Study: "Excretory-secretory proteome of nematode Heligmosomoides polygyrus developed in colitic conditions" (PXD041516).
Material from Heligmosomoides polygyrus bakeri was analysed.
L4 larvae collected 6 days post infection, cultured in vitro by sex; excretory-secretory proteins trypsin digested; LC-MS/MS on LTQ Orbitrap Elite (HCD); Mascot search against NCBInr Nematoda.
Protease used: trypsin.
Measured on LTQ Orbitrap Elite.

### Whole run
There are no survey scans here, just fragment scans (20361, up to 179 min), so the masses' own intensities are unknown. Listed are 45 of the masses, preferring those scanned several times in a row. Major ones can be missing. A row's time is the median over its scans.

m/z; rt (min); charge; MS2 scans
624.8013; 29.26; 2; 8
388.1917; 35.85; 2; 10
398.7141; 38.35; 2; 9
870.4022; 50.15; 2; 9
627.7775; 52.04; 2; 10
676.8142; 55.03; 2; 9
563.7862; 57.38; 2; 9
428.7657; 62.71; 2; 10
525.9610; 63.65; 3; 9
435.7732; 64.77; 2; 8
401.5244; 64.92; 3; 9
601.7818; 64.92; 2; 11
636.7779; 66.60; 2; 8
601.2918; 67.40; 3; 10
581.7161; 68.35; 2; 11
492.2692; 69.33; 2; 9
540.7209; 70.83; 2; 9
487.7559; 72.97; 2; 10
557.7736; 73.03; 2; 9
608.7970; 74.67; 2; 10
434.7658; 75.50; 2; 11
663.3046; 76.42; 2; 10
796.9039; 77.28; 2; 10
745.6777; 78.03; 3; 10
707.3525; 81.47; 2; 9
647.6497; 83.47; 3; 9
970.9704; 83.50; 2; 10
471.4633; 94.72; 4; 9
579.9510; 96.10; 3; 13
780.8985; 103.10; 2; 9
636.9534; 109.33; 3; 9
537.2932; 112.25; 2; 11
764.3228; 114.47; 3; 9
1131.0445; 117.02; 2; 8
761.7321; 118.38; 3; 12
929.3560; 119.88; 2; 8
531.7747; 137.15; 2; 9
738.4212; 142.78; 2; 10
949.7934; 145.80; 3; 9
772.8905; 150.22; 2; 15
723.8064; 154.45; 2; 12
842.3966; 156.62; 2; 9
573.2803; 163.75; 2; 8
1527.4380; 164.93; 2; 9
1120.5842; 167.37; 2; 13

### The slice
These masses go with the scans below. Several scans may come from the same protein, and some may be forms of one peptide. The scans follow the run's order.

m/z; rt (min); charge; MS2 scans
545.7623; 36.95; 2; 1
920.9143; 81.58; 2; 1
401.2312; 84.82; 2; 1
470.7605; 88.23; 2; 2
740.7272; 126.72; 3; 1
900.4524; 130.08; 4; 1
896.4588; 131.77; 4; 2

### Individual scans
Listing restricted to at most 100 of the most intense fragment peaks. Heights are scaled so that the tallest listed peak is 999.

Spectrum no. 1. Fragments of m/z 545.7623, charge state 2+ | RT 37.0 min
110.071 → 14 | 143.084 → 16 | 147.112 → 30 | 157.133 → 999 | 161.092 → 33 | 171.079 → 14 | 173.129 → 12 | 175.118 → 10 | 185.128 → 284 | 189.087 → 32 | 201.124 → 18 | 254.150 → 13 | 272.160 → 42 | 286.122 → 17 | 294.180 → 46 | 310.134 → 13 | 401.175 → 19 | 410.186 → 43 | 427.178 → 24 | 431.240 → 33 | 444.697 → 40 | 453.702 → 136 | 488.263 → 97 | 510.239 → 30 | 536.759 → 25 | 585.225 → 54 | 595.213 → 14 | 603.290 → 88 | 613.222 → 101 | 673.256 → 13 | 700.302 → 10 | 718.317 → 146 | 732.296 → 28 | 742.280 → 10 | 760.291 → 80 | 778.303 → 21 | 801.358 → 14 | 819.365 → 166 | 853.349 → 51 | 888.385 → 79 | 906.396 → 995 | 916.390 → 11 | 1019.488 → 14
What each peak is: {"y(1) +K": 147.112, "y(2) +F": 294.180, "y(3) +H": 431.240, "y(4) +G": 488.263, "y(5) +D": 603.290, "y(6) +D": 718.317, "y(7) +T": 819.365, "y(7)²⁺": 410.186, "y(8) +S": 906.396, "y(8)²⁺": 453.702, "y(9) +I": 1019.488, "y(9)²⁺": 510.239, "b(2) +AI": 185.128, "b(3) +S": 272.160, "y(6)-H2O": 700.302, "y(7)-H2O": 801.358, "y(7)-H2O²⁺": 401.175, "y(8)-H2O": 888.385, "y(8)-H2O²⁺": 444.697, "b(3)-H2O": 254.150, "a(2)": 157.133, "parent-H2O²⁺": 536.759, "internal ST-CO": 161.092, "internal IS-CO": 173.129, "internal ST": 189.087, "internal IS": 201.124, "immonium H": 110.071}
Possible identities:
1) AISTDDGHFK | 99%

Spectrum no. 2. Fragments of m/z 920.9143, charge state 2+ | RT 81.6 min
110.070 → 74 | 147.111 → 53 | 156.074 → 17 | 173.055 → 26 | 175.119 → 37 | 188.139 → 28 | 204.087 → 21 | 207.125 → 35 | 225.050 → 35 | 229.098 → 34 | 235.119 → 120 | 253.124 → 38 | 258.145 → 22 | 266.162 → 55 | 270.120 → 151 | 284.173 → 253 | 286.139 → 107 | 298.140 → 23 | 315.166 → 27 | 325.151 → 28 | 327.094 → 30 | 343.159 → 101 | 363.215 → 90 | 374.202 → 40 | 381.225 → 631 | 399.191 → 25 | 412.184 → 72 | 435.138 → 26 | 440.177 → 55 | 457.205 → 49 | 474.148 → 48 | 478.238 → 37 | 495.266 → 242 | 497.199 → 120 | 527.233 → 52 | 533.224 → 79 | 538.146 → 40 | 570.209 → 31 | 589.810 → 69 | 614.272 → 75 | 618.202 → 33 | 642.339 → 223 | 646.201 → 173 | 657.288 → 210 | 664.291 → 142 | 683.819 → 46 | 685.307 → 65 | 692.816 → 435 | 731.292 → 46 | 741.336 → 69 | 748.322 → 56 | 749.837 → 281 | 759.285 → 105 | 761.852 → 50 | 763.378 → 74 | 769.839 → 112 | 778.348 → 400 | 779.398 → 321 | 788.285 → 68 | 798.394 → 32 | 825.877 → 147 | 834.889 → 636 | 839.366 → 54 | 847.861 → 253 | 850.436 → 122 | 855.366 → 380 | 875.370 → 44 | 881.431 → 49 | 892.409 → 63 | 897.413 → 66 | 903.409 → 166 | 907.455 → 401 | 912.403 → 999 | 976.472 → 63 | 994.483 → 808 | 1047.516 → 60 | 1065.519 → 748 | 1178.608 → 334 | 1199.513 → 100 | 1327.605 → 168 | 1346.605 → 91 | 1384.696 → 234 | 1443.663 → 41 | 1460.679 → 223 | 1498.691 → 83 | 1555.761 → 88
What each peak is: {"y(1) +K": 147.111, "y(2) +H": 284.173, "y(3) +P": 381.225, "y(4) +N": 495.266, "y(5) +F": 642.339, "y(6) +H": 779.398, "y(7) +A": 850.436, "y(8) +G": 907.455, "y(9) +S": 994.483, "y(10) +A": 1065.519, "y(11) +L": 1178.608, "y(11)²⁺": 589.810, "y(12) +C[+45.9877]": 1327.605, "y(13)²⁺ +G": 692.816, "y(14) +N": 1498.691, "y(14)²⁺": 749.837, "y(15)²⁺ +G": 778.348, "y(16)²⁺ +L": 834.889, "y(17)²⁺ +D": 892.409, "b(2) +GD": 173.055, "b(3) +L": 286.139, "b(4) +G": 343.159, "b(5) +N": 457.205, "b(13)": 1199.513, "b(17)²⁺": 847.861, "y(2)-H2O": 266.162, "y(3)-H2O": 363.215, "y(4)-NH3": 478.238, "y(9)-H2O": 976.472, "y(10)-H2O": 1047.516, "y(13)-H2O²⁺": 683.819, "y(14)-NH3²⁺": 741.336, "y(15)-NH3²⁺": 769.839, "y(16)-H2O²⁺": 825.877, "b(4)-H2O": 325.151, "b(5)-NH3": 440.177, "b(6)-NH3": 497.199, "b(7)-NH3": 646.201, "b(8)-NH3": 759.285, "a(3)": 258.145, "a(4)": 315.166, "parent-NH3²⁺": 912.403, "internal PH-CO": 207.125, "internal PH": 235.119, "immonium H": 110.070}
Possible identities:
1) GDLGNGC[+45.9877]LASGAHFNPHK | 99%

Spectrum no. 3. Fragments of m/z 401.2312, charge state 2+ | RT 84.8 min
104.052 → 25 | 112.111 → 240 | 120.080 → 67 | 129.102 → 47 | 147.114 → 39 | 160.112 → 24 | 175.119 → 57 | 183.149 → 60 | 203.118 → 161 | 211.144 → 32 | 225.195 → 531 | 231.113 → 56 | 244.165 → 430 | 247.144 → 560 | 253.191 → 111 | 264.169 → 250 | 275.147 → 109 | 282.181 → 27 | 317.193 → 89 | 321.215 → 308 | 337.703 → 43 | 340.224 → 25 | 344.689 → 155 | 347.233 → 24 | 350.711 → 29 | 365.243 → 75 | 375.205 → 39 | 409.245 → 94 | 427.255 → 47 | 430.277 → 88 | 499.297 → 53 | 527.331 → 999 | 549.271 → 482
What each peak is: {"y(1) +K": 147.114, "y(2) +P": 244.165, "y(3) +M": 375.205, "y(5) +SS": 549.271, "b(2) +[+26.0157]-LL": 253.191, "b(3) +S": 340.224, "b(4) +S": 427.255, "y(1)-H2O": 129.102, "b(4)-H2O": 409.245, "a(1)": 112.111, "a(2)": 225.195, "immonium M": 104.052}
Possible identities:
1) [+26.0157]-LLSSMPK | 85%

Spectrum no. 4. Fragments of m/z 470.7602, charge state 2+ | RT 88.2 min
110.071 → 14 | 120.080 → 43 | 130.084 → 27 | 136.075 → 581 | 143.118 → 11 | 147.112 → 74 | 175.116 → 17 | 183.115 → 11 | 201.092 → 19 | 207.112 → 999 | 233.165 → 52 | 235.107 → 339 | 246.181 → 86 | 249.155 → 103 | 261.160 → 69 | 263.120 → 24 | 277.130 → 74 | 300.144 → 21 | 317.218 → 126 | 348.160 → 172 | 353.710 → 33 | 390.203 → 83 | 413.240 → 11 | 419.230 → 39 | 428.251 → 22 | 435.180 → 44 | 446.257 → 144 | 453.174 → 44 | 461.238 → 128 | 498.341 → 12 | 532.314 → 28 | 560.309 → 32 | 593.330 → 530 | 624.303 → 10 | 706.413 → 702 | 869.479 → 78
What each peak is: {"y(1) +K": 147.112, "y(2) +V": 246.181, "y(3) +A": 317.218, "y(4) +E": 446.257, "y(5) +F": 593.330, "y(6) +I": 706.413, "y(6)²⁺": 353.710, "y(7) +Y": 869.479, "b(2) +AY": 235.107, "b(5) +IFE": 624.303, "y(1)-NH3": 130.084, "y(4)-H2O": 428.251, "a(2)": 207.112, "internal IF-CO": 233.165, "internal IF": 261.160, "internal IFE": 390.203, "internal IFEA": 461.238, "immonium F": 120.080, "immonium Y": 136.075}
Possible identities:
1) AYIFEAVK | 99%

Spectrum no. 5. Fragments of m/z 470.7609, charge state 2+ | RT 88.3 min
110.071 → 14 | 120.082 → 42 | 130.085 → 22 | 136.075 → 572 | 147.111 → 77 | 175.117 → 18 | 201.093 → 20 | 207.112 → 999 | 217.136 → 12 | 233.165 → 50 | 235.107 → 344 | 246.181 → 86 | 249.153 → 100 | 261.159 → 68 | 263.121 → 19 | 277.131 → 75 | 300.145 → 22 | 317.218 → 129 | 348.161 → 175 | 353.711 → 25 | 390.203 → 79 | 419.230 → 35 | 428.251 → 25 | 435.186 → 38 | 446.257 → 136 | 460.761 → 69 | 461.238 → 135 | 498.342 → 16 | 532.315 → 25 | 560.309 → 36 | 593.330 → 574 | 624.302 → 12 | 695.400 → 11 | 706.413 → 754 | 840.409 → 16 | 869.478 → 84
Same precursor as scan 4 and at about the same time. The peaks in common include that scan's y(1), y(2), y(3), y(4), y(5), y(6), y(6)²⁺ and y(7).
What each peak is: {"y(1) +K": 147.111, "y(2) +V": 246.181, "y(3) +A": 317.218, "y(4) +E": 446.257, "y(5) +F": 593.330, "y(6) +I": 706.413, "y(6)²⁺": 353.711, "y(7) +Y": 869.478, "b(2) +AY": 235.107, "b(5) +IFE": 624.302, "y(1)-NH3": 130.085, "y(4)-H2O": 428.251, "a(2)": 207.112, "internal IF-CO": 233.165, "internal IF": 261.159, "internal IFE": 390.203, "internal IFEA": 461.238, "immonium F": 120.082, "immonium Y": 136.075}
Possible identities:
1) AYIFEAVK | 99%

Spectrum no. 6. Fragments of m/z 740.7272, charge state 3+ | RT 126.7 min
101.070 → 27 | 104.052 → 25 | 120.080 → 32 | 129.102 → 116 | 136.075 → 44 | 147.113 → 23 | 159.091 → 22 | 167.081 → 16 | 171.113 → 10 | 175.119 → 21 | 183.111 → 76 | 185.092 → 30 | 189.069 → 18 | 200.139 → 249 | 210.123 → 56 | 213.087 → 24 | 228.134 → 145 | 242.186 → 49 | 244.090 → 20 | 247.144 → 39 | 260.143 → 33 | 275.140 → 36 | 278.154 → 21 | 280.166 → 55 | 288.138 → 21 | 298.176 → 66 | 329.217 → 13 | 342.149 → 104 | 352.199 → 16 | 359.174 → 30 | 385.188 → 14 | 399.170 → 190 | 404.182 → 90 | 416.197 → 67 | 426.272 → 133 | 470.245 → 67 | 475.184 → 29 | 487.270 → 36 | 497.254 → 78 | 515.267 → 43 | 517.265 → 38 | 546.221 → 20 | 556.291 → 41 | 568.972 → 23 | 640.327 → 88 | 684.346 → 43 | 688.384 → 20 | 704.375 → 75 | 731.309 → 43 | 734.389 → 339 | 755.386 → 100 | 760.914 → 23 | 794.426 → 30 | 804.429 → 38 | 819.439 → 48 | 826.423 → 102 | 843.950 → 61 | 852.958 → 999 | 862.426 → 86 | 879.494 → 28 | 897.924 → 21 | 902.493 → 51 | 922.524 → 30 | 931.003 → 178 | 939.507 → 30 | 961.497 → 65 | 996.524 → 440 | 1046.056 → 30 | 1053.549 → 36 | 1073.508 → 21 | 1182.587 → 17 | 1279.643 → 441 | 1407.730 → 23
What each peak is: {"y(1) +R": 175.119, "y(4) +SFF": 556.291, "y(5) +Q": 684.346, "y(6) +A": 755.386, "y(7) +A": 826.423, "y(8) +L": 939.507, "y(9) +N": 1053.549, "y(10) +E": 1182.587, "y(11) +P": 1279.643, "y(11)²⁺": 640.327, "y(12) +K": 1407.730, "y(12)²⁺": 704.375, "y(13)²⁺ +L": 760.914, "y(14)²⁺ +S": 804.429, "y(15)²⁺ +P": 852.958, "y(16)²⁺ +V": 902.493, "y(17)²⁺ +G": 931.003, "y(18)²⁺ +M": 996.524, "y(19)²⁺ +V": 1046.056, "b(2) +QV": 228.134, "b(3) +M": 359.174, "b(4) +G": 416.197, "b(5) +V": 515.267, "y(15)-H2O²⁺": 843.950, "b(2)-H2O": 210.123, "b(3)-NH3": 342.149, "b(4)-NH3": 399.170, "b(5)-H2O": 497.254, "b(8)-H2O": 794.426, "b(9)-H2O": 922.524, "a(1)": 101.070, "a(2)": 200.139, "a(5)": 487.270, "parent-H2O³⁺": 734.389, "internal PS-H2O": 167.081, "internal PS": 185.092, "internal MG": 189.069, "internal LK": 242.186, "internal PSL-H2O": 280.166, "internal VMG": 288.138, "internal PSL": 298.176, "internal SLK": 329.217, "internal MGVP": 385.188, "internal PSLK": 426.272, "immonium M": 104.052, "immonium F": 120.080}
Possible identities:
1) QVMGVPSLKPENLAAQSFFR picked at isotope +1 | 99%

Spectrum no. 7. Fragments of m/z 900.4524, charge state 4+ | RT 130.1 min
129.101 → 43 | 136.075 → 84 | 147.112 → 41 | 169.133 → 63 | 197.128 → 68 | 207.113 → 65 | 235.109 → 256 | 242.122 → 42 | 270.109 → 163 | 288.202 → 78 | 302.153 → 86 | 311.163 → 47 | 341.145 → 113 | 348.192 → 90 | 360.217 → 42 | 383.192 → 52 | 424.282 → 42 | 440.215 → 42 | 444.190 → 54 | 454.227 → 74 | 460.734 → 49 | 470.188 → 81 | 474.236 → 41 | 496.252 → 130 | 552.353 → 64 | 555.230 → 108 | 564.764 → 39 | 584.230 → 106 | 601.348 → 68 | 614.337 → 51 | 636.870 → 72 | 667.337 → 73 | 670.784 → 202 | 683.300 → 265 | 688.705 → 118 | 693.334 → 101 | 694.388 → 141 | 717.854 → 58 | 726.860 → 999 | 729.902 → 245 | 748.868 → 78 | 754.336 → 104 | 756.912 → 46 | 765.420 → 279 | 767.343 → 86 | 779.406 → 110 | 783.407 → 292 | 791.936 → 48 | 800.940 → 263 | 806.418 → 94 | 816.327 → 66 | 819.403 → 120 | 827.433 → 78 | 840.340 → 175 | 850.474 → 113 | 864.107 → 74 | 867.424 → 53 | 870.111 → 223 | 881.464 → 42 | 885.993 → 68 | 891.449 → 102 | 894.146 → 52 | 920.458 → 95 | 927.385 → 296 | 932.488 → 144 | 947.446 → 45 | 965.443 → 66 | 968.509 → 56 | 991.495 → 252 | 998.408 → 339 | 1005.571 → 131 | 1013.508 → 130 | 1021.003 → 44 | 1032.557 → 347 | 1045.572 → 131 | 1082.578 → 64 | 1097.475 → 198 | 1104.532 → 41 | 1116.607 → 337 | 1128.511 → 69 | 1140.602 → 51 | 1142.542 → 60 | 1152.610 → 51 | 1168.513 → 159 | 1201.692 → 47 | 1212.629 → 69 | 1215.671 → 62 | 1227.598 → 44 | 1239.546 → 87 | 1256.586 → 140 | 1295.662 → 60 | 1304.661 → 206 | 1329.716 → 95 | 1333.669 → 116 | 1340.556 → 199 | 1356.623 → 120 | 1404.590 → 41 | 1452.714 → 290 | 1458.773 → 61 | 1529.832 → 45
What each peak is: {"y(8)": 881.464, "y(11) +ALS": 1152.610, "y(16)²⁺": 827.433, "y(20)²⁺": 1032.557, "y(20)³⁺": 688.705, "y(22)²⁺ +DT": 1140.602, "y(24)²⁺ +SG": 1212.629, "y(26)²⁺ +P[+15.9949]A": 1304.661, "y(26)³⁺": 870.111, "b(7)": 693.334, "b(8) +I": 806.418, "b(9) +N": 920.458, "b(9)²⁺": 460.734, "b(10) +A": 991.495, "b(10)²⁺": 496.252, "b(11) +P[+15.9949]": 1104.532, "y(26)-H2O²⁺": 1295.662}
Possible identities:
1) HVGDLGNINAP[+15.9949]ASGDTPISISDSVIALSGQHDVIGR | 40%

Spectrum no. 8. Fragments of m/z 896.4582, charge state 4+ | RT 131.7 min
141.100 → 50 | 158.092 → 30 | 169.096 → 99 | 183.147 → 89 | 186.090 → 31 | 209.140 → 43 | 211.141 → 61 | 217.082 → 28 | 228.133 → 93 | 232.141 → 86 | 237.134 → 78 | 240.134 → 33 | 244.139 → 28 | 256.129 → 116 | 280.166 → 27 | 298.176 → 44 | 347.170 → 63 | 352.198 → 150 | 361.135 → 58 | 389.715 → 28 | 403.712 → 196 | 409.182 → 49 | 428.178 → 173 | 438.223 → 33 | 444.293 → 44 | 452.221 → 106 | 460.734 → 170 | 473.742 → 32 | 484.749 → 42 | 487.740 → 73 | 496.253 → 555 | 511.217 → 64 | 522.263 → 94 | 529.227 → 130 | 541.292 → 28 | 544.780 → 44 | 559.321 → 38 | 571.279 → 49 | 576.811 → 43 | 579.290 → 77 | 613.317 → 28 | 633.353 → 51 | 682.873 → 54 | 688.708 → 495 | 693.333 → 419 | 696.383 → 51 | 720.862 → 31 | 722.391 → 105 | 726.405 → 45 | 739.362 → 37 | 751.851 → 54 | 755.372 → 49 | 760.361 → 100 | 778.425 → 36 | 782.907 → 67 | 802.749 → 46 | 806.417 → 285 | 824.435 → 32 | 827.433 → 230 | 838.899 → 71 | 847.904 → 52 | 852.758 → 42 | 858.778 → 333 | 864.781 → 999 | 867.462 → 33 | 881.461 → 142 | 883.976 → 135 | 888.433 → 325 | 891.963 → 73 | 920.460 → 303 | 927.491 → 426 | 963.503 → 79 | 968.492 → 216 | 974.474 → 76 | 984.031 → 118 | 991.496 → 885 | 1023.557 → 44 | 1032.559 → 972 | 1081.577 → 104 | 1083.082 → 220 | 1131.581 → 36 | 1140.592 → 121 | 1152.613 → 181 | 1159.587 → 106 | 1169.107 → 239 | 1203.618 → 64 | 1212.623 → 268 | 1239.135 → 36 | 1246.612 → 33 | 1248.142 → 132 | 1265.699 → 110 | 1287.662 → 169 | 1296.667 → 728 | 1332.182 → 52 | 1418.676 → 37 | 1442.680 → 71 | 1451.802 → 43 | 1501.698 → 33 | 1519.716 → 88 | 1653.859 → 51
What each peak is: {"y(2) +GR": 232.141, "y(4) +VI": 444.293, "y(5) +D": 559.321, "y(5)²⁺": 280.166, "y(6) +H": 696.383, "y(7) +Q": 824.435, "y(8) +G": 881.461, "y(9) +S": 968.492, "y(9)²⁺": 484.749, "y(10) +L": 1081.577, "y(10)²⁺": 541.292, "y(11) +A": 1152.613, "y(11)²⁺": 576.811, "y(12) +I": 1265.699, "y(12)²⁺": 633.353, "y(14) +SV": 1451.802, "y(14)²⁺": 726.405, "y(16) +SD": 1653.859, "y(16)²⁺": 827.433, "y(17)²⁺ +I": 883.976, "y(18)²⁺ +S": 927.491, "y(19)²⁺ +I": 984.031, "y(20)²⁺ +P": 1032.559, "y(20)³⁺": 688.708, "y(21)²⁺ +T": 1083.082, "y(21)³⁺": 722.391, "y(22)²⁺ +D": 1140.592, "y(23)²⁺ +G": 1169.107, "y(24)²⁺ +S": 1212.623, "y(25)²⁺ +A": 1248.142, "y(26)²⁺ +P": 1296.667, "y(26)³⁺": 864.781, "y(27)²⁺ +A": 1332.182, "b(2) +HV": 237.134, "b(4) +GD": 409.182, "b(5) +L": 522.263, "b(6) +G": 579.290, "b(7) +N": 693.333, "b(7)²⁺": 347.170, "b(8) +I": 806.417, "b(8)²⁺": 403.712, "b(9) +N": 920.460, "b(9)²⁺": 460.734, "b(10) +A": 991.496, "b(10)²⁺": 496.253, "b(11)²⁺ +P": 544.780, "b(12) +A": 1159.587, "b(13) +S": 1246.612, "b(15) +GD": 1418.676, "b(16) +T": 1519.716, "b(16)²⁺": 760.361, "y(1)-NH3": 158.092, "y(20)-H2O²⁺": 1023.557, "y(22)-H2O²⁺": 1131.581, "y(24)-H2O²⁺": 1203.618, "y(25)-H2O²⁺": 1239.135, "y(26)-H2O²⁺": 1287.662, "b(9)-NH3²⁺": 452.221, "b(10)-NH3": 974.474, "b(10)-NH3²⁺": 487.740, "b(16)-H2O": 1501.698, "b(16)-NH3²⁺": 751.851, "a(2)": 209.140, "a(8)": 778.425, "a(10)": 963.503, "parent-H2O⁴⁺": 891.963, "internal AP": 169.096, "internal DT": 217.082, "internal NI": 228.133, "internal APA": 240.134, "internal PAS": 256.129, "internal PIS": 298.176, "internal SGDT": 361.135, "internal PASGD": 428.178, "internal PASGDT": 529.227, "internal PISISD": 613.317}
Possible identities:
1) HVGDLGNINAPASGDTPISISDSVIALSGQHDVIGR | 99%

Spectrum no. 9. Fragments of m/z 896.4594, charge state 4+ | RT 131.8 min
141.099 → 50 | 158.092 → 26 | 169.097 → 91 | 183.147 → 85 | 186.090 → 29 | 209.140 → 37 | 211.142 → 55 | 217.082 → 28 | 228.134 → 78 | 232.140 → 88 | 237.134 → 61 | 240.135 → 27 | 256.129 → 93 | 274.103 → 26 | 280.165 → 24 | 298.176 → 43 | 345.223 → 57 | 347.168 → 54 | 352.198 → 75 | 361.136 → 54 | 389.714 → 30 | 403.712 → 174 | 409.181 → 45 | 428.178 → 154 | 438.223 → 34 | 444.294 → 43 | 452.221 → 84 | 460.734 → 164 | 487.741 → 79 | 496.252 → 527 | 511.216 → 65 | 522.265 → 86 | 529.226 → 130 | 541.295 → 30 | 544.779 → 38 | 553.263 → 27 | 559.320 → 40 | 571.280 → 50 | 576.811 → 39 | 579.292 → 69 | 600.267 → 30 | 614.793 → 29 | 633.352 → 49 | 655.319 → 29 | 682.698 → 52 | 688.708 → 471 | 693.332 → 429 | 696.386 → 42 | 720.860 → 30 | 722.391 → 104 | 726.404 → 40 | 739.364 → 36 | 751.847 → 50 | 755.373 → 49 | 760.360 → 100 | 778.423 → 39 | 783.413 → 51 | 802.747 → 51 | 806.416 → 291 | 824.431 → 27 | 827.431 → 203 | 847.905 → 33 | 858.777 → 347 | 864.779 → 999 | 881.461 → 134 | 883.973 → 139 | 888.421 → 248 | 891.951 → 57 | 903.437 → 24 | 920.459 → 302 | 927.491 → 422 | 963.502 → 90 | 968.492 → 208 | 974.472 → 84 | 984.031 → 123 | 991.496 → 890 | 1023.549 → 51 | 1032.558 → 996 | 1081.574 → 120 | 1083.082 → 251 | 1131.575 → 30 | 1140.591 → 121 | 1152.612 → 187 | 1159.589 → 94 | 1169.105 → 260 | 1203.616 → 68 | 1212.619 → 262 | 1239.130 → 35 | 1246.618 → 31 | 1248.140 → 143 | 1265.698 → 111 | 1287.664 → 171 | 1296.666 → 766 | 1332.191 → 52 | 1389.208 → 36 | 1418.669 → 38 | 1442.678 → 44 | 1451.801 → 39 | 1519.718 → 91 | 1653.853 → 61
Same precursor as scan 8 and at about the same time. Shared peaks include scan 8's y(21)³⁺, y(22)²⁺, y(23)²⁺, y(24)²⁺, y(25)²⁺, y(26)²⁺, y(26)³⁺ and y(27)²⁺.
What each peak is: {"y(2) +GR": 232.140, "y(3) +I": 345.223, "y(4) +V": 444.294, "y(5) +D": 559.320, "y(5)²⁺": 280.165, "y(6) +H": 696.386, "y(7) +Q": 824.431, "y(8) +G": 881.461, "y(9) +S": 968.492, "y(10) +L": 1081.574, "y(10)²⁺": 541.295, "y(11) +A": 1152.612, "y(11)²⁺": 576.811, "y(12) +I": 1265.698, "y(12)²⁺": 633.352, "y(14) +SV": 1451.801, "y(14)²⁺": 726.404, "y(16) +SD": 1653.853, "y(16)²⁺": 827.431, "y(17)²⁺ +I": 883.973, "y(18)²⁺ +S": 927.491, "y(19)²⁺ +I": 984.031, "y(20)²⁺ +P": 1032.558, "y(20)³⁺": 688.708, "y(21)²⁺ +T": 1083.082, "y(21)³⁺": 722.391, "y(22)²⁺ +D": 1140.591, "y(23)²⁺ +G": 1169.105, "y(24)²⁺ +S": 1212.619, "y(25)²⁺ +A": 1248.140, "y(26)²⁺ +P": 1296.666, "y(26)³⁺": 864.779, "y(27)²⁺ +A": 1332.191, "y(28)²⁺ +N": 1389.208, "b(2) +HV": 237.134, "b(4) +GD": 409.181, "b(5) +L": 522.265, "b(6) +G": 579.292, "b(7) +N": 693.332, "b(7)²⁺": 347.168, "b(8) +I": 806.416, "b(8)²⁺": 403.712, "b(9) +N": 920.459, "b(9)²⁺": 460.734, "b(10) +A": 991.496, "b(10)²⁺": 496.252, "b(11)²⁺ +P": 544.779, "b(12) +A": 1159.589, "b(13) +S": 1246.618, "b(15) +GD": 1418.669, "b(16) +T": 1519.718, "b(16)²⁺": 760.360, "y(1)-NH3": 158.092, "y(20)-H2O²⁺": 1023.549, "y(24)-H2O²⁺": 1203.616, "y(25)-H2O²⁺": 1239.130, "y(26)-H2O²⁺": 1287.664, "b(9)-NH3": 903.437, "b(9)-NH3²⁺": 452.221, "b(10)-NH3": 974.472, "b(10)-NH3²⁺": 487.741, "b(16)-NH3²⁺": 751.847, "a(2)": 209.140, "a(8)": 778.423, "a(10)": 963.502, "parent-H2O⁴⁺": 891.951, "internal AP": 169.097, "internal PI": 211.142, "internal DT": 217.082, "internal NI": 228.134, "internal APA": 240.135, "internal PAS": 256.129, "internal GDT": 274.103, "internal PIS": 298.176, "internal SGDT": 361.136, "internal PASGD": 428.178, "internal PASGDT": 529.226}
Possible identities:
1) HVGDLGNINAPASGDTPISISDSVIALSGQHDVIGR | 99%

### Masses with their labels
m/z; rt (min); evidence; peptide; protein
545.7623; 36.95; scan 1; AISTDDGHFK; Salivary lipocalin (A0A183FWN8)
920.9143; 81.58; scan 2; GDLGNGC[+45.9877]LASGAHFNPHK; Superoxide dismutase [Cu-Zn] (A0A183GDQ7)
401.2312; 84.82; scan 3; [+26.0157]-LLSSMPK; Salivary lipocalin (A0A183FWN8)
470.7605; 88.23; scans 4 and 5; AYIFEAVK; Superoxide dismutase [Cu-Zn] (A0A183GDQ7)
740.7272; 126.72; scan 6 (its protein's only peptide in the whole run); QVMGVPSLKPENLAAQSFFR picked at isotope +1; GLOBIN domain-containing protein (A0A183FJT0) (rests on one peptide)
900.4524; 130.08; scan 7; HVGDLGNINAP[+15.9949]ASGDTPISISDSVIALSGQHDVIGR (only a guess); Superoxide dismutase [Cu-Zn] (A0A183GDQ7), if the peptide is right
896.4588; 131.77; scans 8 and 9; HVGDLGNINAPASGDTPISISDSVIALSGQHDVIGR; Superoxide dismutase [Cu-Zn] (A0A183GDQ7)

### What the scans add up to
- Scans 1 and 3: 2 peptides of Salivary lipocalin (HPBE_LOCUS12872, A0A183FWN8). These scans cover residues 71-80 and 82-88 of its 138 residues.
- Scans 2, 4, 5, 8 and 9: 3 peptides of Superoxide dismutase [Cu-Zn] (HPBE_LOCUS20394, A0A183GDQ7). These scans cover residues 29-36, 78-95 and 107-142 of its 229 residues. Scan 7 may belong here too.